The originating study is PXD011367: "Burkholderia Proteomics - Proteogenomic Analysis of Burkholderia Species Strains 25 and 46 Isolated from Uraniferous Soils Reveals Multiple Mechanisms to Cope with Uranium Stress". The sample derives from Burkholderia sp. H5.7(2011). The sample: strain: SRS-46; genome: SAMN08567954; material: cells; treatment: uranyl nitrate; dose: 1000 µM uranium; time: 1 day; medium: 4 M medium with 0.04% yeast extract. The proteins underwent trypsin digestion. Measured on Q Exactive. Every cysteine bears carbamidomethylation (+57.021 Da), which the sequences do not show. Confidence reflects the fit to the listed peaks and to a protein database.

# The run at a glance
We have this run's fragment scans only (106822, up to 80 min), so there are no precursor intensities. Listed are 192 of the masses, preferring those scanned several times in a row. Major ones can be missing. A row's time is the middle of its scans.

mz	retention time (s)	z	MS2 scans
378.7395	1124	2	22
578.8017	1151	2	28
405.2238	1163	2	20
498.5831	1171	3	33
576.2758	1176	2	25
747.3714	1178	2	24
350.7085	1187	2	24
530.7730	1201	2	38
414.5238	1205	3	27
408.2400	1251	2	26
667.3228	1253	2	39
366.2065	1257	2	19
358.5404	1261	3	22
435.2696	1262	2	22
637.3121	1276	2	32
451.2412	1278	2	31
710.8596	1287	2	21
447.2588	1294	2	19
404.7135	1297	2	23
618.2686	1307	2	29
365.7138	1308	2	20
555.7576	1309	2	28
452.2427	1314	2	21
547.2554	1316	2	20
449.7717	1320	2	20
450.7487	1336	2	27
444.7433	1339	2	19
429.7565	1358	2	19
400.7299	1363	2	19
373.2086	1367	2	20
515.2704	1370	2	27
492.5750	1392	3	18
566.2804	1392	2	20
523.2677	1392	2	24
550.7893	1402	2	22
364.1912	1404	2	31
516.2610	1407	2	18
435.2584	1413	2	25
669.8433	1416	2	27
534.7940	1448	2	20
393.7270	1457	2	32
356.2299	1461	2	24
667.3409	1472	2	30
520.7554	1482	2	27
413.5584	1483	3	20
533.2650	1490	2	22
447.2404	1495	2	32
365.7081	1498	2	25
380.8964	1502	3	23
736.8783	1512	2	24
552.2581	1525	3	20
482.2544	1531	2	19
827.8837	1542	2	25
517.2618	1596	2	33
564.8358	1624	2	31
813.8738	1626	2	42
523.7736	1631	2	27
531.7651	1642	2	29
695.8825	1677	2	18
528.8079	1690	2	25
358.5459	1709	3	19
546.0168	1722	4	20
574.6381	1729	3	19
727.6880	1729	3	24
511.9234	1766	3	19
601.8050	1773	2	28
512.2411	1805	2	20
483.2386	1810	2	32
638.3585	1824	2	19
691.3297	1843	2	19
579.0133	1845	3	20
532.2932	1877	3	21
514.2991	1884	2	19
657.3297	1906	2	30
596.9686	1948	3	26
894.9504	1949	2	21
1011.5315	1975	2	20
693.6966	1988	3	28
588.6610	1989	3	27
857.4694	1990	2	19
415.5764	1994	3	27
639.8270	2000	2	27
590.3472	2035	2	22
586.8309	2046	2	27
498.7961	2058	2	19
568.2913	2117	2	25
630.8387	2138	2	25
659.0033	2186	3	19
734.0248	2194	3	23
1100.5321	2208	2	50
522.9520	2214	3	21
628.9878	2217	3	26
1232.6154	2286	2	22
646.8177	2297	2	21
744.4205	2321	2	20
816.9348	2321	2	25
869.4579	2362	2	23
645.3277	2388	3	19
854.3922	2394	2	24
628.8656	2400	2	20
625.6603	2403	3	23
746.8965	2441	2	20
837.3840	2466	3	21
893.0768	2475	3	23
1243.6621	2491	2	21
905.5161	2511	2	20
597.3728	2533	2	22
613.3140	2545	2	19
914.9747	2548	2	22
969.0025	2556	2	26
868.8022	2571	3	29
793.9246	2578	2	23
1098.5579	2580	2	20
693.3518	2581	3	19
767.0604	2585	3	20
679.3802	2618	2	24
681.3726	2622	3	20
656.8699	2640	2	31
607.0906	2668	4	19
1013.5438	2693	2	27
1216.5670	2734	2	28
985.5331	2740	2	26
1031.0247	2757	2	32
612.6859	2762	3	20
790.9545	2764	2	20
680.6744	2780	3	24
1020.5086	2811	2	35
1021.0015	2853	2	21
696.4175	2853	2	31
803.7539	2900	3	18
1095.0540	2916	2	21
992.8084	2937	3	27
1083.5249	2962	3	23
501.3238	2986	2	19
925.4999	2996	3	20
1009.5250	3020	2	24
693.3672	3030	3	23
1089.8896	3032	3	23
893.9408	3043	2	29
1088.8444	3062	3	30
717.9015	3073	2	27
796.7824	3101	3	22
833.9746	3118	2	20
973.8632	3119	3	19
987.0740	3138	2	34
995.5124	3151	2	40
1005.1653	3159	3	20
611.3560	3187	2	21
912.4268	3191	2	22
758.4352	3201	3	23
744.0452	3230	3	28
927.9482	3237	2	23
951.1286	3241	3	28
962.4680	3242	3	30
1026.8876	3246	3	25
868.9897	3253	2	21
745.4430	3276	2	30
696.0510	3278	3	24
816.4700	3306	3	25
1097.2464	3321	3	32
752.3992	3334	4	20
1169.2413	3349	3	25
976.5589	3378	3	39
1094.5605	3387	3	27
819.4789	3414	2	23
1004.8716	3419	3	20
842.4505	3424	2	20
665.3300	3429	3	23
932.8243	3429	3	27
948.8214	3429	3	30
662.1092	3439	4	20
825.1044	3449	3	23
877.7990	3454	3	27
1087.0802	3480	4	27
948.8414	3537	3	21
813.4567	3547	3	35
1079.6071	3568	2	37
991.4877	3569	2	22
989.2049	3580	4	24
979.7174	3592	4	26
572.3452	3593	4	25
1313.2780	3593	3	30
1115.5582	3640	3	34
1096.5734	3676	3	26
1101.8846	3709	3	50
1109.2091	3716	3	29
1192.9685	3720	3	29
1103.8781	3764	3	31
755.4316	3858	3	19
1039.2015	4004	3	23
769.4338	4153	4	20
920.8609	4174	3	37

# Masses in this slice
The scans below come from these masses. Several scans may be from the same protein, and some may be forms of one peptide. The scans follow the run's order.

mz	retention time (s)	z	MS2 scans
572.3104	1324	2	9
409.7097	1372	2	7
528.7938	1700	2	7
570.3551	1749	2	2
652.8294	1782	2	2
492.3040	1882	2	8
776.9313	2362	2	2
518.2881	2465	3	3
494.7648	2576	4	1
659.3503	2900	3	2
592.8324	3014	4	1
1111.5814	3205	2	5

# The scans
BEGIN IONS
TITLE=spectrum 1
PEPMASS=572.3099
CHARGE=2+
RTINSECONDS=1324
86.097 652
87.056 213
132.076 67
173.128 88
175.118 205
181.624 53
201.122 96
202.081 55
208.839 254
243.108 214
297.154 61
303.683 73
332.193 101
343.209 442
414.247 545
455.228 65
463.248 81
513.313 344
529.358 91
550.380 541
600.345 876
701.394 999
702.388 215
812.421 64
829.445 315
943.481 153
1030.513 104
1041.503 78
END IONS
Ion assignments:
175.118: y1 +R
343.209: y3 +PA
414.247: y4 +A
513.313: y5 +V
600.345: y6 +S
701.394: y7 +T
829.445: y8 +Q
943.481: y9 +N
1030.513: y10 +S
201.122: b2 +LS
812.421: y8-NH3
463.248: y9-H2O^2
297.154: b3-H2O
173.128: a2
202.081: int. SN
243.108: int. NQ
86.097: immonium L/I
87.056: immonium N
Peptide: LSNQTSVAPAR, almost certain, 99%

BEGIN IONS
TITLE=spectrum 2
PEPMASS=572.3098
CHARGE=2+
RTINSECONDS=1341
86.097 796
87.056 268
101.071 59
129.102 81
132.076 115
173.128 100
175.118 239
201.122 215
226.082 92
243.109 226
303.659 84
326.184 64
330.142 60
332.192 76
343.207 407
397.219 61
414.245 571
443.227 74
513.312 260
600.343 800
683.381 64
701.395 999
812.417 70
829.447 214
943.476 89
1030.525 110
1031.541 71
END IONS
Same precursor as scan 1 and at about the same time. Shared peaks include scan 1's y1, y3, y4, y5, y6, y7, y8 and y10.
Ion assignments:
175.118: y1 +R
343.207: y3 +PA
414.245: y4 +A
513.312: y5 +V
600.343: y6 +S
701.395: y7 +T
829.447: y8 +Q
1030.525: y10 +SN
201.122: b2 +LS
443.227: b4 +NQ
326.184: y3-NH3
397.219: y4-NH3
683.381: y7-H2O
812.417: y8-NH3
173.128: a2
243.109: int. NQ
330.142: int. SNQ
86.097: immonium L/I
87.056: immonium N
101.071: immonium Q
Peptide: LSNQTSVAPAR, almost certain, 99%

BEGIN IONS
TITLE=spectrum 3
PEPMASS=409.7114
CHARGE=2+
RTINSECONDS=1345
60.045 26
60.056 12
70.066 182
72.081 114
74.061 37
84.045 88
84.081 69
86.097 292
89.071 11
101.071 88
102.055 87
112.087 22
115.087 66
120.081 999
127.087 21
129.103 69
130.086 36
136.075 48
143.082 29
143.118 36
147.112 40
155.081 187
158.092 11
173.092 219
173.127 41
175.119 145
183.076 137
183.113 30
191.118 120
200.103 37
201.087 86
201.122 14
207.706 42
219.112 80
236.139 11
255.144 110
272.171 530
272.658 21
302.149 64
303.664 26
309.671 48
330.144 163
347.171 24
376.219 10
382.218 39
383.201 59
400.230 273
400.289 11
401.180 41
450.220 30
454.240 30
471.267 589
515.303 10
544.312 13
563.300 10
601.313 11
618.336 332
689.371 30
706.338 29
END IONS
Ion assignments:
175.119: y1 +R
272.171: y2 +P
400.230: y3 +Q
471.267: y4 +A
236.139: y4^2
618.336: y5 +F
309.671: y5^2
689.371: y6 +A
201.087: b2 +EA
158.092: y1-NH3
255.144: y2-NH3
382.218: y3-H2O
383.201: y3-NH3
454.240: y4-NH3
601.313: y5-NH3
183.076: b2-H2O
330.144: b3-H2O
401.180: b4-H2O
102.055: a1
173.092: a2
191.118: int. AF-CO
200.103: int. AQ
219.112: int. AF
347.171: int. FAQ
70.066: immonium P
84.045: immonium E-H2O
101.071: immonium Q
112.087: immonium R-NH3
120.081: immonium F
Peptide: EAFAQPR, almost certain, 99%

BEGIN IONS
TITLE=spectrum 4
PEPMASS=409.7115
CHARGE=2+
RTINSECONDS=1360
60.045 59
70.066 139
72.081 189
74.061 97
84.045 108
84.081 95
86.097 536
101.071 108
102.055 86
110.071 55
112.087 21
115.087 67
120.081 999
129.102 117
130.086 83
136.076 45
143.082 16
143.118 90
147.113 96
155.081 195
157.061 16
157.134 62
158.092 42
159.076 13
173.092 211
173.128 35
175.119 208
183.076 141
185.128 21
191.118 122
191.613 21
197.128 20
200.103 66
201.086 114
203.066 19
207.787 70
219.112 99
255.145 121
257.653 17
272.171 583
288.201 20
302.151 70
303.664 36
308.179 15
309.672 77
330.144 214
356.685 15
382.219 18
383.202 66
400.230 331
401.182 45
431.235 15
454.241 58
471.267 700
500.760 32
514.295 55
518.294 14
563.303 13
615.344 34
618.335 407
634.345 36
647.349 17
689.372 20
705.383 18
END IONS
The same precursor as scan 3 and at about the same time. Shared peaks include that scan's b2, y1, y2, y3, y4, y5, y5^2 and y6.
Ion assignments:
175.119: y1 +R
272.171: y2 +P
400.230: y3 +Q
471.267: y4 +A
618.335: y5 +F
309.672: y5^2
689.372: y6 +A
201.086: b2 +EA
158.092: y1-NH3
255.145: y2-NH3
382.219: y3-H2O
383.202: y3-NH3
454.241: y4-NH3
183.076: b2-H2O
330.144: b3-H2O
401.182: b4-H2O
102.055: a1
173.092: a2
191.118: int. AF-CO
200.103: int. AQ
219.112: int. AF
70.066: immonium P
84.045: immonium E-H2O
101.071: immonium Q
112.087: immonium R-NH3
120.081: immonium F
Peptide: EAFAQPR, almost certain, 99%

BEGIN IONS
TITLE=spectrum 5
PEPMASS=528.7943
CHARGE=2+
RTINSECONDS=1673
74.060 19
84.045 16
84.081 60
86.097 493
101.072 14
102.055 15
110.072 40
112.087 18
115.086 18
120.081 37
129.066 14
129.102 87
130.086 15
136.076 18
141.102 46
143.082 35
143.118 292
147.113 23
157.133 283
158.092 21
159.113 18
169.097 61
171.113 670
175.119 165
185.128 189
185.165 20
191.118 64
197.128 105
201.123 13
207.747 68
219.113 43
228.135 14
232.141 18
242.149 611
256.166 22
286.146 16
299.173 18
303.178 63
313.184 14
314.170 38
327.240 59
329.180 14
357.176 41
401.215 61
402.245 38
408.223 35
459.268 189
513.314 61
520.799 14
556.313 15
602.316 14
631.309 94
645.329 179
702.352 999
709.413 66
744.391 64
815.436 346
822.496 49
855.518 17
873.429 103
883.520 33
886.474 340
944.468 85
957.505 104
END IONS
Ion assignments:
175.119: y1 +R
232.141: y2 +G
303.178: y3 +A
402.245: y4 +V
459.268: y5 +G
645.329: y7 +DA
702.352: y8 +G
815.436: y9 +L
408.223: y9^2
886.474: y10 +A
957.505: y11 +A
171.113: b2 +VA
242.149: b3 +A
158.092: y1-NH3
143.118: a2
101.072: int. AG-CO
115.086: int. AA-CO
129.066: int. AG
143.082: int. AA
157.133: int. AL-CO
185.128: int. AL
228.135: int. AGV
256.166: int. AAL
299.173: int. AGVA
313.184: int. AALG
357.176: int. ALGD
86.097: immonium L/I
112.087: immonium R-NH3
Peptide: VAALGDAGVAGR, almost certain, 99%

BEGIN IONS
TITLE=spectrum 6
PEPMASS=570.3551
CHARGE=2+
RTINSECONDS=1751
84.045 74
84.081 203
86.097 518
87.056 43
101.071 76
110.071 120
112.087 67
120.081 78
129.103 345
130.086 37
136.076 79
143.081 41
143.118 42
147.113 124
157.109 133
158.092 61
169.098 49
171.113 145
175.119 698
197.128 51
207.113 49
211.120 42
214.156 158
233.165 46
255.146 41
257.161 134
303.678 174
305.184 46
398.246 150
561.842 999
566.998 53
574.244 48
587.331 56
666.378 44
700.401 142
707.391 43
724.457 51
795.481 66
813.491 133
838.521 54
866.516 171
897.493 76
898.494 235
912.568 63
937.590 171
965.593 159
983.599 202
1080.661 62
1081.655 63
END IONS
Ion assignments:
175.119: y1 +R
587.331: y6
700.401: y7 +L
813.491: y8 +L
912.568: y9 +V
983.599: y10 +A
724.457: b7
795.481: b8 +A
398.246: b8^2
866.516: b9 +A
965.593: b10 +V
157.109: y1-H2O
158.092: y1-NH3
257.161: y2-NH3
211.120: b2-NH3
838.521: a9
937.590: a10
561.842: p-NH3^2
143.081: int. AA
143.118: int. AV-CO
171.113: int. AV
86.097: immonium L/I
87.056: immonium N
112.087: immonium R-NH3
Peptide: RAVLLGNAAVR, almost certain, 99%

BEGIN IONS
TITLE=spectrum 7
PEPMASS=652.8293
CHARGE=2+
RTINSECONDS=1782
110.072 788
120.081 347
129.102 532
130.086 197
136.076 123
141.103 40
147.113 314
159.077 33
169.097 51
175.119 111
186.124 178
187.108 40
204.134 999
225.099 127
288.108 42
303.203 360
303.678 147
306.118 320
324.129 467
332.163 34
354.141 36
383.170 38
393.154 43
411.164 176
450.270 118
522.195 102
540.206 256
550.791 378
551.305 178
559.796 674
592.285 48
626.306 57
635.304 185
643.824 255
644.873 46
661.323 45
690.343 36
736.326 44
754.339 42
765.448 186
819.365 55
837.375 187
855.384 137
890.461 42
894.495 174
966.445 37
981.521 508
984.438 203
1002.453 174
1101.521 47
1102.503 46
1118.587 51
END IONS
Ion assignments:
147.113: y1 +K
204.134: y2 +G
303.203: y3 +V
450.270: y4 +F
765.448: y7 +ITT
894.495: y8 +E
981.521: y9 +S
1118.587: y10 +H
559.796: y10^2
324.129: b3 +GEH
411.164: b4 +S
540.206: b5 +E
754.339: b7 +IT
855.384: b8 +T
1002.453: b9 +F
1101.521: b10 +V
129.102: y1-H2O
130.086: y1-NH3
186.124: y2-H2O
187.108: y2-NH3
550.791: y10-H2O^2
306.118: b3-H2O
393.154: b4-H2O
522.195: b5-H2O
736.326: b7-H2O
837.375: b8-H2O
984.438: b9-H2O
159.077: a2
383.170: a4
643.824: p-H2O^2
225.099: int. HS
354.141: int. EHS
110.072: immonium H
120.081: immonium F
Peptide: GEHSEITTFVGK, almost certain, 99%

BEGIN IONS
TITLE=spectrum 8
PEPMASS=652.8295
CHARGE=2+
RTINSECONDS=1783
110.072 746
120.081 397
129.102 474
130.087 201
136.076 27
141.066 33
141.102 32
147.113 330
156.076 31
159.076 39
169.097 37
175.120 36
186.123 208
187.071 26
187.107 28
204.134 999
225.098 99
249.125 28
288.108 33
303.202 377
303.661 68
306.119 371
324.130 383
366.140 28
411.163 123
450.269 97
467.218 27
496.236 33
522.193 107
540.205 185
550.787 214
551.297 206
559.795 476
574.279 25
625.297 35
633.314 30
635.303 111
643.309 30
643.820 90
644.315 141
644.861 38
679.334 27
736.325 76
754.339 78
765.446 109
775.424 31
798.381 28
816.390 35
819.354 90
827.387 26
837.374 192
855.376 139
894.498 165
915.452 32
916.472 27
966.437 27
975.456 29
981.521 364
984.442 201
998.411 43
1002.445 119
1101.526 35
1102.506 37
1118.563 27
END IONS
Same precursor as scan 7 and at about the same time. The peaks in common include scan 7's y2, y3, y4, y7, y8, y9, y10 and y10^2.
Ion assignments:
147.113: y1 +K
204.134: y2 +G
303.202: y3 +V
450.269: y4 +F
765.446: y7 +ITT
894.498: y8 +E
981.521: y9 +S
1118.563: y10 +H
559.795: y10^2
187.071: b2 +GE
324.130: b3 +H
411.163: b4 +S
540.205: b5 +E
754.339: b7 +IT
855.376: b8 +T
1002.445: b9 +F
1101.526: b10 +V
129.102: y1-H2O
130.087: y1-NH3
186.123: y2-H2O
187.107: y2-NH3
550.787: y10-H2O^2
306.119: b3-H2O
522.193: b5-H2O
736.325: b7-H2O
837.374: b8-H2O
984.442: b9-H2O
159.076: a2
827.387: a8
643.820: p-H2O^2
644.315: p-NH3^2
225.098: int. HS
249.125: int. TF
110.072: immonium H
120.081: immonium F
Peptide: GEHSEITTFVGK, almost certain, 99%

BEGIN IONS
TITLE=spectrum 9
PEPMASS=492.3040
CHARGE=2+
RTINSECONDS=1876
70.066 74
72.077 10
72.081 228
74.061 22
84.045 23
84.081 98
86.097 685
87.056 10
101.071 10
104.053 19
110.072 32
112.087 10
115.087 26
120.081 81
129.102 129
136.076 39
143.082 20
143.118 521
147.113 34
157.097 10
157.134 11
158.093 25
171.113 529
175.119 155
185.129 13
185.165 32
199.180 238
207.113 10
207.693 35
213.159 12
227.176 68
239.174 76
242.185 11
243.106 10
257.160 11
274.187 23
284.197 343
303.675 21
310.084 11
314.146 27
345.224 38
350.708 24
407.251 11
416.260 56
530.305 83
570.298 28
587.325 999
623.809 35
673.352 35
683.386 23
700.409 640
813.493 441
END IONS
Against scan 6, the neutral mass is about 156.10 Da lighter. Recurring here: scan 6's y1, y6, y7 and y8.
Ion assignments:
175.119: y1 +R
274.187: y2 +V
345.224: y3 +A
416.260: y4 +A
530.305: y5 +N
587.325: y6 +G
700.409: y7 +L
350.708: y7^2
813.493: y8 +L
407.251: y8^2
171.113: b2 +AV
284.197: b3 +L
158.093: y1-NH3
257.160: y2-NH3
570.298: y6-NH3
683.386: y7-NH3
143.118: a2
115.087: int. AA-CO
143.082: int. AA
185.165: int. VL-CO
199.180: int. LL-CO
213.159: int. VL
227.176: int. LL
243.106: int. GNA
314.146: int. GNAA
72.081: immonium V
86.097: immonium L/I
87.056: immonium N
112.087: immonium R-NH3
Peptide: AVLLGNAAVR, almost certain, 99%

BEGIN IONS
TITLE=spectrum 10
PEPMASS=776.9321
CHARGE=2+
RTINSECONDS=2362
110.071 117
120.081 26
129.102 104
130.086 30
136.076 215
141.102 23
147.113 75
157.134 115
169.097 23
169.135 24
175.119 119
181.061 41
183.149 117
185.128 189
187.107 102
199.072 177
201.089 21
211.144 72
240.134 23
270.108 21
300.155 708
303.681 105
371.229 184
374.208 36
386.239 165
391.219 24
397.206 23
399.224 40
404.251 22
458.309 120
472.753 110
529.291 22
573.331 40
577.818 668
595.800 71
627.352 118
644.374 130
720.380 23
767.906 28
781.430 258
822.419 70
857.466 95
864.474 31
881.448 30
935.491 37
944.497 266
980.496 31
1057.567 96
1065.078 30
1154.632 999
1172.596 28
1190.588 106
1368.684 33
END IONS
Ion assignments:
175.119: y1 +R
458.309: y4 +ALV
573.331: y5 +D
644.374: y6 +A
781.430: y7 +H
391.219: y7^2
944.497: y8 +Y
472.753: y8^2
1057.567: y9 +I
529.291: y9^2
1154.632: y10 +P
577.818: y10^2
627.352: y11^2 +V
720.380: y13^2 +AD
185.128: b2 +LA
300.155: b3 +D
399.224: b4 +V
157.134: a2
371.229: a4
183.149: int. PI-CO
211.144: int. PI
374.208: int. PIY
110.071: immonium H
136.076: immonium Y
Peptide: LADVPIYHADALVR, almost certain, 99%

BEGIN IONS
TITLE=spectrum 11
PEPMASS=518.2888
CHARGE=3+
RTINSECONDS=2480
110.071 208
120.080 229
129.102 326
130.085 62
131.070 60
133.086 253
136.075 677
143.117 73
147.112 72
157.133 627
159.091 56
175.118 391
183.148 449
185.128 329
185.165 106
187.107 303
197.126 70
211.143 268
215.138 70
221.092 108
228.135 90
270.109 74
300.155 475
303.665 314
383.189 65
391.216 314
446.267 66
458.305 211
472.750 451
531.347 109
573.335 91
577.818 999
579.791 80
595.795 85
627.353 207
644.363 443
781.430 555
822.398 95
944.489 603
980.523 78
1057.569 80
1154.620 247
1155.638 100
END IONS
The same neutral mass as scan 10, at another charge, but 2 min later. Shared peaks include that scan's y7, y7^2, y8, y8^2, y9, y10, y10^2 and y11^2.
Ion assignments:
175.118: y1 +R
458.305: y4 +ALV
573.335: y5 +D
644.363: y6 +A
781.430: y7 +H
391.216: y7^2
944.489: y8 +Y
472.750: y8^2
1057.569: y9 +I
1154.620: y10 +P
577.818: y10^2
627.353: y11^2 +V
185.128: b2 +LA
300.155: b3 +D
980.523: b9
157.133: a2
183.148: int. PI-CO
197.126: int. VP
211.143: int. PI
383.189: int. ADVP
110.071: immonium H
136.075: immonium Y
Peptide: LADVPIYHADALVR, almost certain, 99%

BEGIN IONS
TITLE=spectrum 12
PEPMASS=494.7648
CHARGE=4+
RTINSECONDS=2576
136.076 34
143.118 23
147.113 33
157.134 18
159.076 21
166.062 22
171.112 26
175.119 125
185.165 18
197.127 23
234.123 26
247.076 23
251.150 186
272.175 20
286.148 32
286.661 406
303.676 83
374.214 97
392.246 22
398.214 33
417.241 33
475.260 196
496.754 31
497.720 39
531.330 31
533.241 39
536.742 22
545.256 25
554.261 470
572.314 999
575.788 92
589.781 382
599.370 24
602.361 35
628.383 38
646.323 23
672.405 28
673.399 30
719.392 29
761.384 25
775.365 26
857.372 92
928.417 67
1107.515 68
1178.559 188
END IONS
Ion assignments:
175.119: y1 +R
374.214: y3 +AQ
475.260: y4 +T
572.314: y5 +P
286.661: y5^2
251.150: b2 +LH
398.214: b3 +F
719.392: b6 +LHA
496.754: b9^2 +TGD
1107.515: b10 +D
554.261: b10^2
1178.559: b11 +A
589.781: b11^2
646.323: b12^2 +L
286.148: y2-NH3
545.256: b10-H2O^2
159.076: int. TG
Peptide: LHFLHATGDDALIPTAQR, almost certain, 99%

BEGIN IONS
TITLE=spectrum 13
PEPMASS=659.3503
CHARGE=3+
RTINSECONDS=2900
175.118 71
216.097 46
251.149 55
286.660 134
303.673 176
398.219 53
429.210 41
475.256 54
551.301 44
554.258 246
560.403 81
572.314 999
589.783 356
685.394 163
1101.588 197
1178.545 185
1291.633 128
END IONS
Same neutral mass as scan 12, at another charge, but 5 min later. Recurring here: scan 12's b3, b10^2, b11, b11^2, y1, y4, y5 and y5^2.
Ion assignments:
175.118: y1 +R
475.256: y4 +TAQ
572.314: y5 +P
286.660: y5^2
685.394: y6 +I
251.149: b2 +LH
398.219: b3 +F
554.258: b10^2
1178.545: b11 +A
589.783: b11^2
1291.633: b12 +L
Peptide: LHFLHATGDDALIPTAQR, highly likely, 90%

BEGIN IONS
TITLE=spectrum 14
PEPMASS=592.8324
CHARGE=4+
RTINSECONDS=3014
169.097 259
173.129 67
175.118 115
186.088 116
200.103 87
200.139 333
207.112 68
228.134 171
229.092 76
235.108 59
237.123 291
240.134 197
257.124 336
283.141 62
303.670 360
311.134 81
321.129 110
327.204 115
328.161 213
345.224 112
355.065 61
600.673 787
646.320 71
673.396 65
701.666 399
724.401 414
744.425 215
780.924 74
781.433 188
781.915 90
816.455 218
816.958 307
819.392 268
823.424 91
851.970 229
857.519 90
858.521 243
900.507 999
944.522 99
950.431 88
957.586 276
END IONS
Ion assignments:
175.118: y1 +R
345.224: y3 +AV
646.320: y6 +EGD
944.522: y9 +GLK
724.401: y13^2
816.455: y15^2 +AL
851.970: y16^2 +A
900.507: y17^2 +P
600.673: y17^3
257.124: b3 +AAN
328.161: b4 +A
311.134: b4-NH3
169.097: int. PA
186.088: int. AN
200.103: int. AAG
240.134: int. PAA
816.958: y15^2 iso1
Peptide: AANAAGLPAALFDKLGLKEGDAVR, highly likely, 90%

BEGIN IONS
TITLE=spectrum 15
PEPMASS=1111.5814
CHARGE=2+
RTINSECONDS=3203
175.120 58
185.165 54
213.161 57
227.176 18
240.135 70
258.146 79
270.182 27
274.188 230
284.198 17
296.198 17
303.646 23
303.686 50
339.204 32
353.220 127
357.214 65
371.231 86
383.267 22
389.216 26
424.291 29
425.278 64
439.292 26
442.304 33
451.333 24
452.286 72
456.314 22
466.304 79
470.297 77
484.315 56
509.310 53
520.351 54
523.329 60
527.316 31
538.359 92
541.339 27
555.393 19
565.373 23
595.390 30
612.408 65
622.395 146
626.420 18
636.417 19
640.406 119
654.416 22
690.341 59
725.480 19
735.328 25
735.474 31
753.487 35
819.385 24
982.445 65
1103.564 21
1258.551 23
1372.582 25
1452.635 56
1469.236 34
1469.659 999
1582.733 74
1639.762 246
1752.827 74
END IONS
Ion assignments:
175.120: y1 +R
274.188: y2 +V
690.341: y6
819.385: y7 +E
982.445: y8 +Y
1258.551: y10 +FE
1372.582: y11 +N
1469.659: y12 +P
735.328: y12^2
1582.733: y13 +L
1639.762: y14 +G
1752.827: y15 +L
213.161: b2 +VL
270.182: b3 +G
357.214: b4 +S
470.297: b5 +L
640.406: b7 +LG
753.487: b8 +L
1452.635: y12-NH3
339.204: b4-H2O
452.286: b5-H2O
565.373: b6-H2O
622.395: b7-H2O
735.474: b8-H2O
185.165: a2
442.304: a5
612.408: a7
227.176: int. LL
240.135: int. LGS-H2O
258.146: int. LGS
284.198: int. LLG
371.231: int. LGSL
Peptide: VLGSLLGLPNFEYETADEVR, highly likely, 90%

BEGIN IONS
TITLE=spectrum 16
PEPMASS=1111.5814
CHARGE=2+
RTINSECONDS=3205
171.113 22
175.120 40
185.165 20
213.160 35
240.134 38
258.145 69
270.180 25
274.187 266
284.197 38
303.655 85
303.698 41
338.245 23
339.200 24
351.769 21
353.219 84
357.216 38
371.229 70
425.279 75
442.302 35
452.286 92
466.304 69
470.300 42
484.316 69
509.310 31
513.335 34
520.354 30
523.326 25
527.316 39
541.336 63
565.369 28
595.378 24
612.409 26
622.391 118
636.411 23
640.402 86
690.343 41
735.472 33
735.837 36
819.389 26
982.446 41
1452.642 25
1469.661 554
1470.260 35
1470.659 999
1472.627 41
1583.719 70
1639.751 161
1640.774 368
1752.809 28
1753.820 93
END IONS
The same precursor as scan 15 and at about the same time. The peaks in common include scan 15's b7, y1, y2, y6, y7, y8, y12 and y14.
Ion assignments:
175.120: y1 +R
274.187: y2 +V
690.343: y6
819.389: y7 +E
982.446: y8 +Y
1469.661: y12
1639.751: y14 +GL
213.160: b2 +VL
270.180: b3 +G
357.216: b4 +S
470.300: b5 +L
640.402: b7 +LG
1452.642: y12-NH3
339.200: b4-H2O
452.286: b5-H2O
565.369: b6-H2O
622.391: b7-H2O
735.472: b8-H2O
185.165: a2
442.302: a5
612.409: a7
240.134: int. LGS-H2O
258.145: int. LGS
284.197: int. LLG
371.229: int. LGSL
Peptide: VLGSLLGLPNFEYETADEVR, highly likely, 90%

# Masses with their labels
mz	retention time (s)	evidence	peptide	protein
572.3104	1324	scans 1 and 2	LSNQTSVAPAR	NADH-quinone oxidoreductase (A0A1R1JFC7)
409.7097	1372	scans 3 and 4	EAFAQPR	NADH-quinone oxidoreductase (A0A1R1JFC7)
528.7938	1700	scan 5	VAALGDAGVAGR	NADH-quinone oxidoreductase (A0A1R1JFC7)
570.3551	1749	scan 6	RAVLLGNAAVR	NADH-quinone oxidoreductase (A0A1R1JFC7)
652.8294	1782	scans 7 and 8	GEHSEITTFVGK	NADH-quinone oxidoreductase (A0A1R1JFC7)
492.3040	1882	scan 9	AVLLGNAAVR	NADH-quinone oxidoreductase (A0A1R1JFC7)
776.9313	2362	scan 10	LADVPIYHADALVR	NADH-quinone oxidoreductase (A0A1R1JFC7)
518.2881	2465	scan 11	LADVPIYHADALVR	NADH-quinone oxidoreductase (A0A1R1JFC7)
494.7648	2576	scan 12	LHFLHATGDDALIPTAQR	NADH-quinone oxidoreductase (A0A1R1JFC7)
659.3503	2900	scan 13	LHFLHATGDDALIPTAQR	NADH-quinone oxidoreductase (A0A1R1JFC7)
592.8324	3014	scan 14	AANAAGLPAALFDKLGLKEGDAVR	NADH-quinone oxidoreductase (A0A1R1JFC7)
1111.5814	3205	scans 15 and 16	VLGSLLGLPNFEYETADEVR	a variant or close relative of NADH-quinone oxidoreductase (A0A1R1JFC7)

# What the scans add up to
- Scans 1, 2, 3, 4, 5, 6, 7, 8, 9, 10, 11, 12, 13, 14, 15 and 16: 10 peptides of NADH-quinone oxidoreductase (BW685_08670, A0A1R1JFC7, Burkholderia ubonensis) or of its close relatives.